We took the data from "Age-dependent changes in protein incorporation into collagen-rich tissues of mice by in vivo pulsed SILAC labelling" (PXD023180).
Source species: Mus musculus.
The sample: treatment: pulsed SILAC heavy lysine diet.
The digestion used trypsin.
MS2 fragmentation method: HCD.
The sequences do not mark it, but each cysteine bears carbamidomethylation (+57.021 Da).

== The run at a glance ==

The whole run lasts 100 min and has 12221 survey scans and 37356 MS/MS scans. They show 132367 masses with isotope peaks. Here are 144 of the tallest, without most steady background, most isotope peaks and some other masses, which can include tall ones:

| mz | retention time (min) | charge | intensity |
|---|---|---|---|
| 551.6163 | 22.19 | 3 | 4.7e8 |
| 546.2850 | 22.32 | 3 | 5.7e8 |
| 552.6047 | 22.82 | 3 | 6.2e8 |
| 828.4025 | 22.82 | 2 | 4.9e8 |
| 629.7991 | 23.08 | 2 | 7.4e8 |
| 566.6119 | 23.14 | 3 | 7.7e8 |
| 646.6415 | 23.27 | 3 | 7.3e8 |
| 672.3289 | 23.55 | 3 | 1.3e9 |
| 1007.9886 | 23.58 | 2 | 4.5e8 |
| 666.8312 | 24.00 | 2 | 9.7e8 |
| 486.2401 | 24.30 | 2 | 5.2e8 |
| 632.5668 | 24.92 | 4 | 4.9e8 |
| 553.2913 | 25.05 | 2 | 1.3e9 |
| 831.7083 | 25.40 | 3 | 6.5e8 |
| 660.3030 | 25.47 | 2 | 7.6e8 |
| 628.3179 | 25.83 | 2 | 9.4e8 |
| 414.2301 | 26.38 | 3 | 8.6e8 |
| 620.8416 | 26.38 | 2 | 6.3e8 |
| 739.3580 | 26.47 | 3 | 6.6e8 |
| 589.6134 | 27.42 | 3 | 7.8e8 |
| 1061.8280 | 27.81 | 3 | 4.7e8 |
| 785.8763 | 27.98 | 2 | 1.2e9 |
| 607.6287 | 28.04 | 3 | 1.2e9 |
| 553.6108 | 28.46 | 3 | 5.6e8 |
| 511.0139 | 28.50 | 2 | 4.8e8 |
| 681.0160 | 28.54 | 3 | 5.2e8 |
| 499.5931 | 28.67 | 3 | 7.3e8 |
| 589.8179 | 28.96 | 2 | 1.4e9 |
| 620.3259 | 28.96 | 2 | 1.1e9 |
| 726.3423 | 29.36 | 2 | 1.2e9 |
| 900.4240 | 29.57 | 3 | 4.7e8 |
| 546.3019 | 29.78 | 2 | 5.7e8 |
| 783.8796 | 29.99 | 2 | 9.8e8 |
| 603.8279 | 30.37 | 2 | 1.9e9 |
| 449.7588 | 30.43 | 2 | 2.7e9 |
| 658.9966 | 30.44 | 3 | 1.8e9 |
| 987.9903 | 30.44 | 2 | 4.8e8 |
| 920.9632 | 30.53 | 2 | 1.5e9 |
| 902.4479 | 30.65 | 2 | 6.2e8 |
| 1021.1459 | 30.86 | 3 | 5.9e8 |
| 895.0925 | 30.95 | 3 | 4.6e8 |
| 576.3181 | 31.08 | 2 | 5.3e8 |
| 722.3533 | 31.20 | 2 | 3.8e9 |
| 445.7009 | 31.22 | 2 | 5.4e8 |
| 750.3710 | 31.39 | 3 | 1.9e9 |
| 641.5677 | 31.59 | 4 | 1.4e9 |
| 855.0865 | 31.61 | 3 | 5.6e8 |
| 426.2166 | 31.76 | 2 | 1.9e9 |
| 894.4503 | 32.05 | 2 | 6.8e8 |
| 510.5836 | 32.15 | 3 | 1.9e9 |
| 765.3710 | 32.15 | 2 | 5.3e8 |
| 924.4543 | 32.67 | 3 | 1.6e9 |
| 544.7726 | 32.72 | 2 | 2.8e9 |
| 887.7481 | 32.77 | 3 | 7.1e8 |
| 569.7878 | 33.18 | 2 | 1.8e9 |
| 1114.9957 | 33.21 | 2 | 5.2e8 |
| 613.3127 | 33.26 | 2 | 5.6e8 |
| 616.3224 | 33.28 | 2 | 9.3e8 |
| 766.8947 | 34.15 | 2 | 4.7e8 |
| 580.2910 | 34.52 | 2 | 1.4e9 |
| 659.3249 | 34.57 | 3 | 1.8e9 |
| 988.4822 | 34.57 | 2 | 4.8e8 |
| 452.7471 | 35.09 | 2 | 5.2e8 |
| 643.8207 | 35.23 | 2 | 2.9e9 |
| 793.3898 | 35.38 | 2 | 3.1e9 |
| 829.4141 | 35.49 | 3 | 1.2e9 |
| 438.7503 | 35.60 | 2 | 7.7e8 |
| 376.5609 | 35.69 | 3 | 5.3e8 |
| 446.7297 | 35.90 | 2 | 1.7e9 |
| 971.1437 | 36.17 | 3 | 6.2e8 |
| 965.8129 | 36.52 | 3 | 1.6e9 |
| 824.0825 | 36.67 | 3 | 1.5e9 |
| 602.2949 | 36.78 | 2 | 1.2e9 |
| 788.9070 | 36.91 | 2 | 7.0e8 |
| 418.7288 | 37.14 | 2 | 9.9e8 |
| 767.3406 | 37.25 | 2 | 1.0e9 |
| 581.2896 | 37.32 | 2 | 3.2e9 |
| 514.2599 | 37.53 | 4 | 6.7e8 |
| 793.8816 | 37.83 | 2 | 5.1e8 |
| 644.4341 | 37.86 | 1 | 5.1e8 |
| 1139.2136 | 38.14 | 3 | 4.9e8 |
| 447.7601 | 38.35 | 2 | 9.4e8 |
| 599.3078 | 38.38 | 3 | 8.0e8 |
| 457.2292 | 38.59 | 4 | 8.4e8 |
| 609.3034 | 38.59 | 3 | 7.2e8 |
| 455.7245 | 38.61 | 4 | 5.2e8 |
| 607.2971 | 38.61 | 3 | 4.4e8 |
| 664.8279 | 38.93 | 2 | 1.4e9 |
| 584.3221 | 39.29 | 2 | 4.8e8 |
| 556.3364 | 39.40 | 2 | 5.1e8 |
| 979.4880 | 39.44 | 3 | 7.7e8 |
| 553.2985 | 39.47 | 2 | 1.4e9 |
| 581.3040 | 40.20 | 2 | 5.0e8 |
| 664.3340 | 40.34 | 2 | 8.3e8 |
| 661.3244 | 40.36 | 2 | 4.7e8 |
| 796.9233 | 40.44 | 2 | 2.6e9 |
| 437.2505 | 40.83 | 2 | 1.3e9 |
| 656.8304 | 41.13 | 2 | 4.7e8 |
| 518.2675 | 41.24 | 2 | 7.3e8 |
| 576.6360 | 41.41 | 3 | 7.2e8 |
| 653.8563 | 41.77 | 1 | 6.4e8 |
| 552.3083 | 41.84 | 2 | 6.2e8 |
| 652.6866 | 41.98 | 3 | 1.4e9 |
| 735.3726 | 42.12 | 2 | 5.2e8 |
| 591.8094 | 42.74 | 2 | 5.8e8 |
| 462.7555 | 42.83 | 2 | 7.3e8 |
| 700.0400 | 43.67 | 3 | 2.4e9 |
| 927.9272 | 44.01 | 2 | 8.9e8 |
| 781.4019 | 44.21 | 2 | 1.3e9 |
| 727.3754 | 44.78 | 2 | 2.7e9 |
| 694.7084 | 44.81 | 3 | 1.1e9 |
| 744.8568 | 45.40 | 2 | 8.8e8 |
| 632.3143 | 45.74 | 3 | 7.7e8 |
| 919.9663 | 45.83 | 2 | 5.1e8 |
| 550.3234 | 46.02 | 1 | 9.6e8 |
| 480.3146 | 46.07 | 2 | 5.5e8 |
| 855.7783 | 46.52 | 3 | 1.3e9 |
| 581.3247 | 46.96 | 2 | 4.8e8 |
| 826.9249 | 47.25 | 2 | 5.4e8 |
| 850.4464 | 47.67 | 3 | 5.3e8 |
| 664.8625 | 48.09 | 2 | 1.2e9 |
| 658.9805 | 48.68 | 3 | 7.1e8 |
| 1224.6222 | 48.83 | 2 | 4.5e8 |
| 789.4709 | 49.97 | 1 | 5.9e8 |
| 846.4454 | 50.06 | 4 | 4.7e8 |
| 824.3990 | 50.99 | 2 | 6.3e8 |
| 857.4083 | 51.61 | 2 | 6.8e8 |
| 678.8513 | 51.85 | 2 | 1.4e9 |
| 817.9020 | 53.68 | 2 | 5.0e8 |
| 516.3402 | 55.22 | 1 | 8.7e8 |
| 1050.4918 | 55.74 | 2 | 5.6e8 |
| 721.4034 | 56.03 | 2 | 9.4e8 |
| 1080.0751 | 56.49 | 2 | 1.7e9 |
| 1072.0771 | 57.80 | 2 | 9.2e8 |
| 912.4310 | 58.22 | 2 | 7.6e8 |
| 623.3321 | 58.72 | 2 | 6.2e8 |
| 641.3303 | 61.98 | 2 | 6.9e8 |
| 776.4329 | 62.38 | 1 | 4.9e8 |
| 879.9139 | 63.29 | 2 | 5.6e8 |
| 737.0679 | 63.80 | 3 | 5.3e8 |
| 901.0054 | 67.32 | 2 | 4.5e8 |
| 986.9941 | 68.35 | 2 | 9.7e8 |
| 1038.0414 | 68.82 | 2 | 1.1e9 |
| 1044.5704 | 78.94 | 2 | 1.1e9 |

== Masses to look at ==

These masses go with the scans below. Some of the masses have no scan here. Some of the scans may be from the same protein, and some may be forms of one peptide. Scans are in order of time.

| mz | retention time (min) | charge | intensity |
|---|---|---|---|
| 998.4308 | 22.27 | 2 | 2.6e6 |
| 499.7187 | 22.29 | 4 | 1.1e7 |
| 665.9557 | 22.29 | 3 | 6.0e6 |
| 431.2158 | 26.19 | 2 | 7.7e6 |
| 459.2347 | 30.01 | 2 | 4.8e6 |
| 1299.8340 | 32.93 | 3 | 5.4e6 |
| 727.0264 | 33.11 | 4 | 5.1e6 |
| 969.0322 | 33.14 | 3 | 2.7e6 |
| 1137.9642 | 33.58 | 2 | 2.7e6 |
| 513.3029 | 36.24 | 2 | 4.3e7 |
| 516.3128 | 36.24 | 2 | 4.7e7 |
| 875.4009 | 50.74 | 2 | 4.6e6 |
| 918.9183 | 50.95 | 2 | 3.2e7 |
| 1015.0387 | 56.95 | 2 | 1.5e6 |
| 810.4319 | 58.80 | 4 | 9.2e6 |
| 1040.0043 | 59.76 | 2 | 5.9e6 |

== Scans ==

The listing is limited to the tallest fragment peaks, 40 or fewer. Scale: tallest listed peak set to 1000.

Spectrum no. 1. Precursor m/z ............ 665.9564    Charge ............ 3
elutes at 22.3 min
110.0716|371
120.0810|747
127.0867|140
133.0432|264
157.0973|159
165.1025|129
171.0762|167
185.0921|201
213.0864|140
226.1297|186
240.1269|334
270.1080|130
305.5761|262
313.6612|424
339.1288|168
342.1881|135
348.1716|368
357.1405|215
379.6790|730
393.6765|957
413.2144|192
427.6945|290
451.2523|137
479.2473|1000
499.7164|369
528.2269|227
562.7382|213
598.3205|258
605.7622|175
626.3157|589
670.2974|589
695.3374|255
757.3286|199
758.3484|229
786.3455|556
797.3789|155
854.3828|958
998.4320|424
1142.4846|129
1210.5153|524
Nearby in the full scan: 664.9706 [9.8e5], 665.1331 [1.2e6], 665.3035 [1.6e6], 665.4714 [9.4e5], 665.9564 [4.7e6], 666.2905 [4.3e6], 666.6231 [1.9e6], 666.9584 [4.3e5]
Labelled peaks: 413.2144: y3 | 670.2974: y5 | 757.3286: y6 | 854.3828: y7 | 427.6945: y7++ | 1210.5153: y11 | 605.7622: y11++ | 342.1881: b3 | 479.2473: b4 | 240.1269: b4++ | 626.3157: b5 | 313.6612: b5++ | 786.3455: b6 | 393.6765: b6++ | 998.4320: b8 | 499.7164: b8++ | 528.2269: b9++ | 1142.4846: b10 | 562.7382: b10-H2O++ | 451.2523: a4 | 598.3205: a5 | 758.3484: a6 | 157.0973: int. SP-CO | 185.0921: int. SP | 213.0864: int. PD | 270.1080: int. PDG | 357.1405: int. PDGS | 110.0716: imm(H) | 120.0810: imm(F) | 133.0432: imm(C(cam))
Interpretation: RGQHFCPDGSPSPCHEK
Probability: 0.99
Other candidates: none in contention
Protein: Cartilage oligomeric matrix protein (Comp, Q9R0G6)

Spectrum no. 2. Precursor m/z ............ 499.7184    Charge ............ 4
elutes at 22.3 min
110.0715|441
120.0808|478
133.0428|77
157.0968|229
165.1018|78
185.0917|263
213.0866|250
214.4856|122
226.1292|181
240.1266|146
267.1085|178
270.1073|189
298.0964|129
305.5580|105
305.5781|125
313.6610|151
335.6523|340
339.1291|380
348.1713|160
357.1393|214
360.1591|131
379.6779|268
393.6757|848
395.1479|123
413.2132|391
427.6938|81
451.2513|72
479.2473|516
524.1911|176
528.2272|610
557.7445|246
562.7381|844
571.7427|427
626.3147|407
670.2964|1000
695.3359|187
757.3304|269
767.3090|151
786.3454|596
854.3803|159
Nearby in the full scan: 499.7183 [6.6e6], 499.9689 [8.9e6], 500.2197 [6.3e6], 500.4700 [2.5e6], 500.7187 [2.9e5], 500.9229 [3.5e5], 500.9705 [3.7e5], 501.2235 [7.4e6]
Same neutral mass as scan 1, at another charge and at about the same time. The peaks in common include that scan's b6, b6++, b9++, y3, y5, y6, y7 and y7++.
Labelled peaks: 413.2132: y3 | 670.2964: y5 | 335.6523: y5++ | 757.3304: y6 | 854.3803: y7 | 427.6938: y7++ | 479.2473: b4 | 240.1266: b4++ | 626.3147: b5 | 313.6610: b5++ | 786.3454: b6 | 393.6757: b6++ | 528.2272: b9++ | 571.7427: b10++ | 562.7381: b10-H2O++ | 451.2513: a4 | 157.0968: int. SP-CO | 185.0917: int. SP | 213.0866: int. PD | 267.1085: int. HE | 270.1073: int. PDG | 298.0964: int. CH | 357.1393: int. PDGS | 395.1479: int. PCH | 524.1911: int. PCHE | 110.0715: imm(H) | 120.0808: imm(F) | 133.0428: imm(C(cam))
Interpretation: RGQHFCPDGSPSPCHEK
Probability: 0.99
Other candidates: none in contention
Protein: Cartilage oligomeric matrix protein (Comp, Q9R0G6)

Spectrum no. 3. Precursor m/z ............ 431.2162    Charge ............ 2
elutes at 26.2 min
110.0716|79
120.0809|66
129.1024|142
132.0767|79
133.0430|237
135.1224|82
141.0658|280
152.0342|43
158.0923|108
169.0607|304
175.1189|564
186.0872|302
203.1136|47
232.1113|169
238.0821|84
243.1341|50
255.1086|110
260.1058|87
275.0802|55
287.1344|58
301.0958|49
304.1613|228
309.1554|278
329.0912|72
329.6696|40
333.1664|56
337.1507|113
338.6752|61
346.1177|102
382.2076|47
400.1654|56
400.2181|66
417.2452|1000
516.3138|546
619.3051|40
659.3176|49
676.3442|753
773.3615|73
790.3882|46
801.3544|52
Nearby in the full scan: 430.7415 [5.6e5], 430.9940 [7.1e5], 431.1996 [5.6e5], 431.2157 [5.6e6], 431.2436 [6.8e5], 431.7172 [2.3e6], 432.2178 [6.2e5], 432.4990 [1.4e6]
Labelled peaks: 175.1189: y1 | 304.1613: y2 | 417.2452: y3 | 516.3138: y4 | 676.3442: y5 | 338.6752: y5++ | 790.3882: y6 | 186.0872: b2 | 346.1177: b3 | 287.1344: y2-NH3 | 400.2181: y3-NH3 | 659.3176: y5-NH3 | 329.6696: y5-H2O++ | 773.3615: y6-NH3 | 169.0607: b2-NH3 | 329.0912: b3-NH3 | 158.0923: a2 | 232.1113: int. CV-CO | 243.1341: int. LE | 260.1058: int. CV | 275.0802: int. NC | 133.0430: imm(C(cam))
Interpretation: ANCVLER
Probability: 0.99
Other candidates: none in contention
Protein: Cartilage oligomeric matrix protein (Comp, Q9R0G6)

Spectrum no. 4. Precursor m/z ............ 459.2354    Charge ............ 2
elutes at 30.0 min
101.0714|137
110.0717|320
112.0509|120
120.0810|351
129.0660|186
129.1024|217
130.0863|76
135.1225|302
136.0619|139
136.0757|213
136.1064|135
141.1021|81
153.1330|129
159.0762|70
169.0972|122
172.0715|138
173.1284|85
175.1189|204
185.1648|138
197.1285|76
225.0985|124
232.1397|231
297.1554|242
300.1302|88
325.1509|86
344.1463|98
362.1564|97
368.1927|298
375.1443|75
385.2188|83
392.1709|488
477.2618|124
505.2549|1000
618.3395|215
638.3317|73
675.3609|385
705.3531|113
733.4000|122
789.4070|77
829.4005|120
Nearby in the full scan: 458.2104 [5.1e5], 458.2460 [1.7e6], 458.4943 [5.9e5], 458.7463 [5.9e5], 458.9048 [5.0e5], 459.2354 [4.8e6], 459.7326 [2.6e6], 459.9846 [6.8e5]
Labelled peaks: 175.1189: y1 | 232.1397: y2 | 392.1709: y3 | 505.2549: y4 | 618.3395: y5 | 675.3609: y6 | 789.4070: y7 | 129.0660: b2 | 300.1302: b4 | 375.1443: y3-NH3 | 829.4005: y8-NH3 | 225.0985: b3-H2O | 101.0714: a2 | 172.0715: int. GN
Interpretation: AGNGLLCGR
Probability: 0.99
Other candidates: none in contention
Protein: Cartilage oligomeric matrix protein (Comp, Q9R0G6)

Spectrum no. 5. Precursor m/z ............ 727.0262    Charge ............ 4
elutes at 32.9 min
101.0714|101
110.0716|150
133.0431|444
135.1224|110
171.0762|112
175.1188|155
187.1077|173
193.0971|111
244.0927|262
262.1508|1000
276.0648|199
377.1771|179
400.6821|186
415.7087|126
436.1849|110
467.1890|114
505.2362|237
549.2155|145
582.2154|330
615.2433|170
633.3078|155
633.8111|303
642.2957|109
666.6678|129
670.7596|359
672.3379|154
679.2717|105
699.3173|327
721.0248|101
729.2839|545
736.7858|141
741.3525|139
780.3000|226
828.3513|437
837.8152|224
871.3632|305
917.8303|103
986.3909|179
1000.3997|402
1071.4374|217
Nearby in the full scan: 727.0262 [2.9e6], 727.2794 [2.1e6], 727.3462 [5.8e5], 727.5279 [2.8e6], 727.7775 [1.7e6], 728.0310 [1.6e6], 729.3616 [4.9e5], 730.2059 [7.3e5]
Labelled peaks: 175.1188: y1 | 262.1508: y2 | 377.1771: y3 | 505.2362: y4 | 642.2957: y5 | 699.3173: y6 | 871.3632: y8 | 436.1849: y8++ | 986.3909: y9 | 615.2433: y11++ | 679.2717: y12++ | 736.7858: y13++ | 780.3000: y14++ | 837.8152: y15++ | 917.8303: y16++ | 467.1890: b4 | 582.2154: b5 | 729.2839: b6 | 828.3513: b7 | 1000.3997: b9 | 1071.4374: b10 | 549.2155: y10-NH3++ | 670.7596: y12-NH3++ | 187.1077: a2 | 244.0927: int. DQ | 276.0648: int. CD | 101.0714: imm(Q) | 110.0716: imm(H) | 133.0431: imm(C(cam))
Interpretation: DVDHDFVGDACDSDQDQDGDGHQDSR
Probability: 0.99
Other candidates: none in contention
Protein: Cartilage oligomeric matrix protein (Comp, Q9R0G6)

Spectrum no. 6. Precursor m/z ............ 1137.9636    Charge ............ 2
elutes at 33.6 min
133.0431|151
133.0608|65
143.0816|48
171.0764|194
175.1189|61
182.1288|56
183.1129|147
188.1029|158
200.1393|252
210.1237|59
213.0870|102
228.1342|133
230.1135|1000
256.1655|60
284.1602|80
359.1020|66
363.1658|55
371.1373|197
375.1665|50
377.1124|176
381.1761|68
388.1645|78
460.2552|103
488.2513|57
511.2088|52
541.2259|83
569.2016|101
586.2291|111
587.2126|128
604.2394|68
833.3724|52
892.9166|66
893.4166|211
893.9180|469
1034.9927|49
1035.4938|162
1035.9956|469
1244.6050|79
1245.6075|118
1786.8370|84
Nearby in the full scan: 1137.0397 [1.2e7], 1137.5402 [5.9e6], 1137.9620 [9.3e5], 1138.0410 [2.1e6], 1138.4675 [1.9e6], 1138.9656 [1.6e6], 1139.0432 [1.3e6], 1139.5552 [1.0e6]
Labelled peaks: 133.0608: y1 | 230.1135: y2 | 228.1342: b2 | 388.1645: b3 | 604.2394: b5 | 213.0870: y2-NH3 | 210.1237: b2-H2O | 371.1373: b3-NH3 | 586.2291: b5-H2O | 587.2126: b5-NH3 | 200.1393: a2 | 359.1020: int. CTD-H2O | 377.1124: int. CTD | 511.2088: int. HNCV | 133.0431: imm(C(cam))
Interpretation: QVCTDINECETGQHNCVPN
Probability: 0.90
Other candidates: none in contention
Protein: Cartilage oligomeric matrix protein (Comp, Q9R0G6)

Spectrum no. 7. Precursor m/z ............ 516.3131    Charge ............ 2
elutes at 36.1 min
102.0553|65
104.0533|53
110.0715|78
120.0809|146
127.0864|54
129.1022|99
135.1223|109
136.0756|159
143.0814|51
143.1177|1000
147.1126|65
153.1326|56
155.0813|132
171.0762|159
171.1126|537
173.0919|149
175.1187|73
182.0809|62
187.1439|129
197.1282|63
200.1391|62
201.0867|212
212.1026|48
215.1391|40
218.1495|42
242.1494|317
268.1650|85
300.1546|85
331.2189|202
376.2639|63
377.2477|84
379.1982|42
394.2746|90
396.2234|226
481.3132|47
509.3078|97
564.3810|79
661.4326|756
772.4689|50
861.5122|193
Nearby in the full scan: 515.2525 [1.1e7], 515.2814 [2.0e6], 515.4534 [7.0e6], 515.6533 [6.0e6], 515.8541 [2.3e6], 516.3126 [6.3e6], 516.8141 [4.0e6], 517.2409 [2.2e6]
Labelled peaks: 153.1326: y1 | 394.2746: y3 | 564.3810: y5 | 661.4326: y6 | 331.2189: y6++ | 861.5122: y8 | 171.1126: b2 | 242.1494: b3 | 135.1223: y1-H2O | 376.2639: y3-H2O | 377.2477: y3-NH3 | 772.4689: y7-H2O | 143.1177: a2 | 127.0864: int. PG-CO | 155.0813: int. PG | 173.0919: int. AE-CO | 201.0867: int. AE | 268.1650: int. PGI | 300.1546: int. VAE | 396.2234: int. PGIQ | 509.3078: int. PGIQL | 102.0553: imm(E)
Interpretation: AVAEPGIQLK(+6)
Probability: 0.99
Other candidates: none in contention
Protein: Cartilage oligomeric matrix protein (Comp, Q9R0G6) (or a close relative)

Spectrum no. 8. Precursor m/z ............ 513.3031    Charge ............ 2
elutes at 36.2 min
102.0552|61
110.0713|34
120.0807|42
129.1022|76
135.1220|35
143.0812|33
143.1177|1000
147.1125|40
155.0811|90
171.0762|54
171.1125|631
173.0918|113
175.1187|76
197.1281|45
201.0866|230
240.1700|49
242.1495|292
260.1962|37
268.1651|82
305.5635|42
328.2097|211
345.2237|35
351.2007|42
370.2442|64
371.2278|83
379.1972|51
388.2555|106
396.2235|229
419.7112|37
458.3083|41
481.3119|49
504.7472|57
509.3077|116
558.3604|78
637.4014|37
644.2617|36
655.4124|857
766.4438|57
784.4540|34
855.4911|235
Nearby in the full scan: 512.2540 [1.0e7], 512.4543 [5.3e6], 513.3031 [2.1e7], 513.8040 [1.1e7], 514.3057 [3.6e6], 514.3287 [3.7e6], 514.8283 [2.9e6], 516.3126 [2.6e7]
Against scan 7, this peptide measures about 6.02 Da lighter. Recurring here: scan 7's b2 and b3. Moved by the same mass, divided by the ion's charge: scan 7's y1 to 147.1125, y3 to 388.2555, y5 to 558.3604, y6 to 655.4124, y6++ to 328.2097.
Labelled peaks: 147.1125: y1 | 260.1962: y2 | 388.2555: y3 | 558.3604: y5 | 655.4124: y6 | 328.2097: y6++ | 784.4540: y7 | 855.4911: y8 | 171.1125: b2 | 242.1495: b3 | 129.1022: y1-H2O | 370.2442: y3-H2O | 371.2278: y3-NH3 | 766.4438: y7-H2O | 143.1177: a2 | 155.0811: int. PG | 173.0918: int. AE-CO | 201.0866: int. AE | 268.1651: int. PGI | 396.2235: int. PGIQ | 509.3077: int. PGIQL | 102.0552: imm(E)
Interpretation: AVAEPGIQLK
Probability: 0.99
Other candidates: none in contention
Protein: Cartilage oligomeric matrix protein (Comp, Q9R0G6) (or a close relative)

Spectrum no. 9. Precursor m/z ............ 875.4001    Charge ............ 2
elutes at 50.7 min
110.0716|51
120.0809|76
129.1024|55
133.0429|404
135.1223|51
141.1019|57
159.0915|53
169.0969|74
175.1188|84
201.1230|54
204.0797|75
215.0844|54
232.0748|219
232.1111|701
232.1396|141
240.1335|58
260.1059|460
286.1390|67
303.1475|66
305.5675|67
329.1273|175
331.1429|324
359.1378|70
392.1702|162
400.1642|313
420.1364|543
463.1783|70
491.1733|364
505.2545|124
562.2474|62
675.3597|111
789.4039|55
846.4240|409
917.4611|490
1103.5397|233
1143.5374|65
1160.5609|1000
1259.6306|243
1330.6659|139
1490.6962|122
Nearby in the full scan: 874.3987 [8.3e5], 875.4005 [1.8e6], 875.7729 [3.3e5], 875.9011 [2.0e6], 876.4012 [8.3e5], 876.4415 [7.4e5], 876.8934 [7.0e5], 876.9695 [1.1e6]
Relative to scan 4, this peptide measures about 832.33 Da heavier. Shared peaks include scan 4's y1, y2, y3, y4, y6 and y7.
Labelled peaks: 175.1188: y1 | 232.1396: y2 | 392.1702: y3 | 505.2545: y4 | 675.3597: y6 | 789.4039: y7 | 846.4240: y8 | 917.4611: y9 | 1103.5397: y10 | 1160.5609: y11 | 1259.6306: y12 | 1330.6659: y13 | 1490.6962: y14 | 260.1059: b2 | 420.1364: b3 | 491.1733: b4 | 1143.5374: y11-NH3 | 133.0429: a1 | 232.1111: a2 | 463.1783: a4 | 204.0797: int. CA-CO | 232.0748: int. CA | 331.1429: int. VCA | 159.0915: imm(W)
Interpretation: CVCAVGWAGNGLLCGR
Probability: 0.99
Other candidates: none in contention
Protein: Cartilage oligomeric matrix protein (Comp, Q9R0G6)

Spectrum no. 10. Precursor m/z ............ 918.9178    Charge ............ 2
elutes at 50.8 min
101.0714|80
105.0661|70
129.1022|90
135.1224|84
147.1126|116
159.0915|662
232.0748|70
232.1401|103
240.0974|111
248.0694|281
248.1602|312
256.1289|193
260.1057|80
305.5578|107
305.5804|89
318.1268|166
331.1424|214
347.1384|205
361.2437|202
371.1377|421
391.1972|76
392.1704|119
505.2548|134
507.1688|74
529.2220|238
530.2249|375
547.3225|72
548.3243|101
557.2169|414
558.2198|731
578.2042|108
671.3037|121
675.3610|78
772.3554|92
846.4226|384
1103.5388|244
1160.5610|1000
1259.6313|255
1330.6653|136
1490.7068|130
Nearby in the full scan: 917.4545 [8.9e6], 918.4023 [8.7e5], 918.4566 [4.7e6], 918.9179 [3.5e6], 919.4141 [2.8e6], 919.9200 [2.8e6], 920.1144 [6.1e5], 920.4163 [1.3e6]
Against scan 9, this peptide measures about 87.04 Da heavier. Recurring here: scan 9's y4, y6, y8, y10, y11, y12, y13 and y14. Shifted by that mass: that scan's b2 to 347.1384 (b3 here), b3 to 507.1688 (b4 here), b4 to 578.2042 (b5 here).
Labelled peaks: 232.1401: y2 | 392.1704: y3 | 505.2548: y4 | 675.3610: y6 | 846.4226: y8 | 1103.5388: y10 | 1160.5610: y11 | 1259.6313: y12 | 1330.6653: y13 | 1490.7068: y14 | 248.0694: b2 | 347.1384: b3 | 507.1688: b4 | 578.2042: b5 | 232.0748: int. CA | 260.1057: int. CV | 331.1424: int. VCA | 159.0915: imm(W)
Interpretation: SCVCAVGWAGNGLLCGR
Probability: 0.99
Other candidates: none in contention
Protein: Cartilage oligomeric matrix protein (Comp, Q9R0G6)

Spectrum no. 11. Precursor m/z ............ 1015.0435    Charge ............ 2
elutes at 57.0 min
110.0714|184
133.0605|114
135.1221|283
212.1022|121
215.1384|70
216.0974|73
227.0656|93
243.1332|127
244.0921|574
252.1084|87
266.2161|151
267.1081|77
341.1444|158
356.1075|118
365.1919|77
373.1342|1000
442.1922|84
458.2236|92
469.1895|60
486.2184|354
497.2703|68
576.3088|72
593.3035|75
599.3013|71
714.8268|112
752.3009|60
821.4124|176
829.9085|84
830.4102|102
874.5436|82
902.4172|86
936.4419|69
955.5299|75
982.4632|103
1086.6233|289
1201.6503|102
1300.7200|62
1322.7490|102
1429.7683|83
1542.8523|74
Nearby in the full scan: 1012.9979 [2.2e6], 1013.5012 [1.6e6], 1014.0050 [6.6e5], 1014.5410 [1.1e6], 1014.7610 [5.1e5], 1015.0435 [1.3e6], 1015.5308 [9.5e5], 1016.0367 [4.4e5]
Labelled peaks: 1429.7683: y12 | 1542.8523: y13 | 486.2184: b4 | 599.3013: b5 | 469.1895: b4-NH3 | 458.2236: a4
Interpretation: QELDLDPLEDVTLLKMR as its M+1 isotope
Probability: 0.30
Other candidates: something unlisted (prob. 0.70)
Protein: Translin-associated factor X-interacting protein 1 (Tsnaxip1, Q99P25), if the peptide is right

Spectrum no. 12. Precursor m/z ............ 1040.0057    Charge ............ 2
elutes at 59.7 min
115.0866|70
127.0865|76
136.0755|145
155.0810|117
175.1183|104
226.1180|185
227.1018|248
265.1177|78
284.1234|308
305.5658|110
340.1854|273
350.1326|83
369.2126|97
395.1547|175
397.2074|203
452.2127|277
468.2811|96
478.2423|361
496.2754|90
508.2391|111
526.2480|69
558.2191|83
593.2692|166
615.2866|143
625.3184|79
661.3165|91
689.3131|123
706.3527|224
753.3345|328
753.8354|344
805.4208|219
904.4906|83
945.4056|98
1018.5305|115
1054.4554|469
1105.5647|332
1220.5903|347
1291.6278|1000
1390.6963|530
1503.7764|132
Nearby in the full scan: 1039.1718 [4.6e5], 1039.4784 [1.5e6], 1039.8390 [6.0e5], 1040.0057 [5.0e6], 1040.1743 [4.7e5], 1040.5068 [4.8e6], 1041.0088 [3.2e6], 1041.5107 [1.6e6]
Labelled peaks: 175.1183: y1 | 478.2423: y4 | 593.2692: y5 | 706.3527: y6 | 805.4208: y7 | 904.4906: y8 | 1018.5305: y9 | 1105.5647: y10 | 1220.5903: y11 | 1291.6278: y12 | 1390.6963: y13 | 1503.7764: y14 | 350.1326: b3 | 689.3131: b6 | 558.2191: b5-H2O | 265.1177: a2 | 661.3165: a6 | 127.0865: int. GP-CO | 155.0810: int. GP | 227.1018: int. PE | 284.1234: int. EGP | 340.1854: int. PEL | 397.2074: int. GPEL | 625.3184: int. PELVAD | 136.0755: imm(Y)
Interpretation: YEGPELVADSNVVLDTAMR
Probability: 0.99
Other candidates: none in contention
Protein: Cartilage oligomeric matrix protein (Comp, Q9R0G6)

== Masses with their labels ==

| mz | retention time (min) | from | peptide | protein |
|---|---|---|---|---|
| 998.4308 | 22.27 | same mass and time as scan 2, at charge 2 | RGQHFCPDGSPSPCHEK | Comp |
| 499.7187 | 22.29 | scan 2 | RGQHFCPDGSPSPCHEK | Comp |
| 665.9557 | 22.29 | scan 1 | RGQHFCPDGSPSPCHEK | Comp |
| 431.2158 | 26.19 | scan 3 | ANCVLER | Comp |
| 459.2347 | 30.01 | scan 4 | AGNGLLCGR | Comp |
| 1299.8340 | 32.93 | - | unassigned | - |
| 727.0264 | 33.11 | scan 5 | DVDHDFVGDACDSDQDQDGDGHQDSR | Comp |
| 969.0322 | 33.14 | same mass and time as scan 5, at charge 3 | DVDHDFVGDACDSDQDQDGDGHQDSR | Comp |
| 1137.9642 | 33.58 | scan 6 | QVCTDINECETGQHNCVPN | Comp |
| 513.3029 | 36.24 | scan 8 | AVAEPGIQLK | Comp (or a close relative) |
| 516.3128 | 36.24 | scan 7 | AVAEPGIQLK(+6) | Comp (or a close relative) |
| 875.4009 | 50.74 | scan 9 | CVCAVGWAGNGLLCGR | Comp |
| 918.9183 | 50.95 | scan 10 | SCVCAVGWAGNGLLCGR | Comp |
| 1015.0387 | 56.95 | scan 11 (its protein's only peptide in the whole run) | QELDLDPLEDVTLLKMR as its M+1 isotope (only a guess) | Tsnaxip1, if the peptide is right (rests on one peptide) |
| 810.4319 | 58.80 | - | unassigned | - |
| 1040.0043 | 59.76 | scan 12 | YEGPELVADSNVVLDTAMR | Comp |

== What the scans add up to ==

- Scans 1, 2, 3, 4, 5, 6, 7, 8, 9, 10 and 12: 9 peptides of Cartilage oligomeric matrix protein (Comp, Q9R0G6). These scans cover residues 174-192, 222-245, 250-266, 418-443, 627-636 and 698-716 of its 755 residues. 1 of the peptides could also come from a close relative.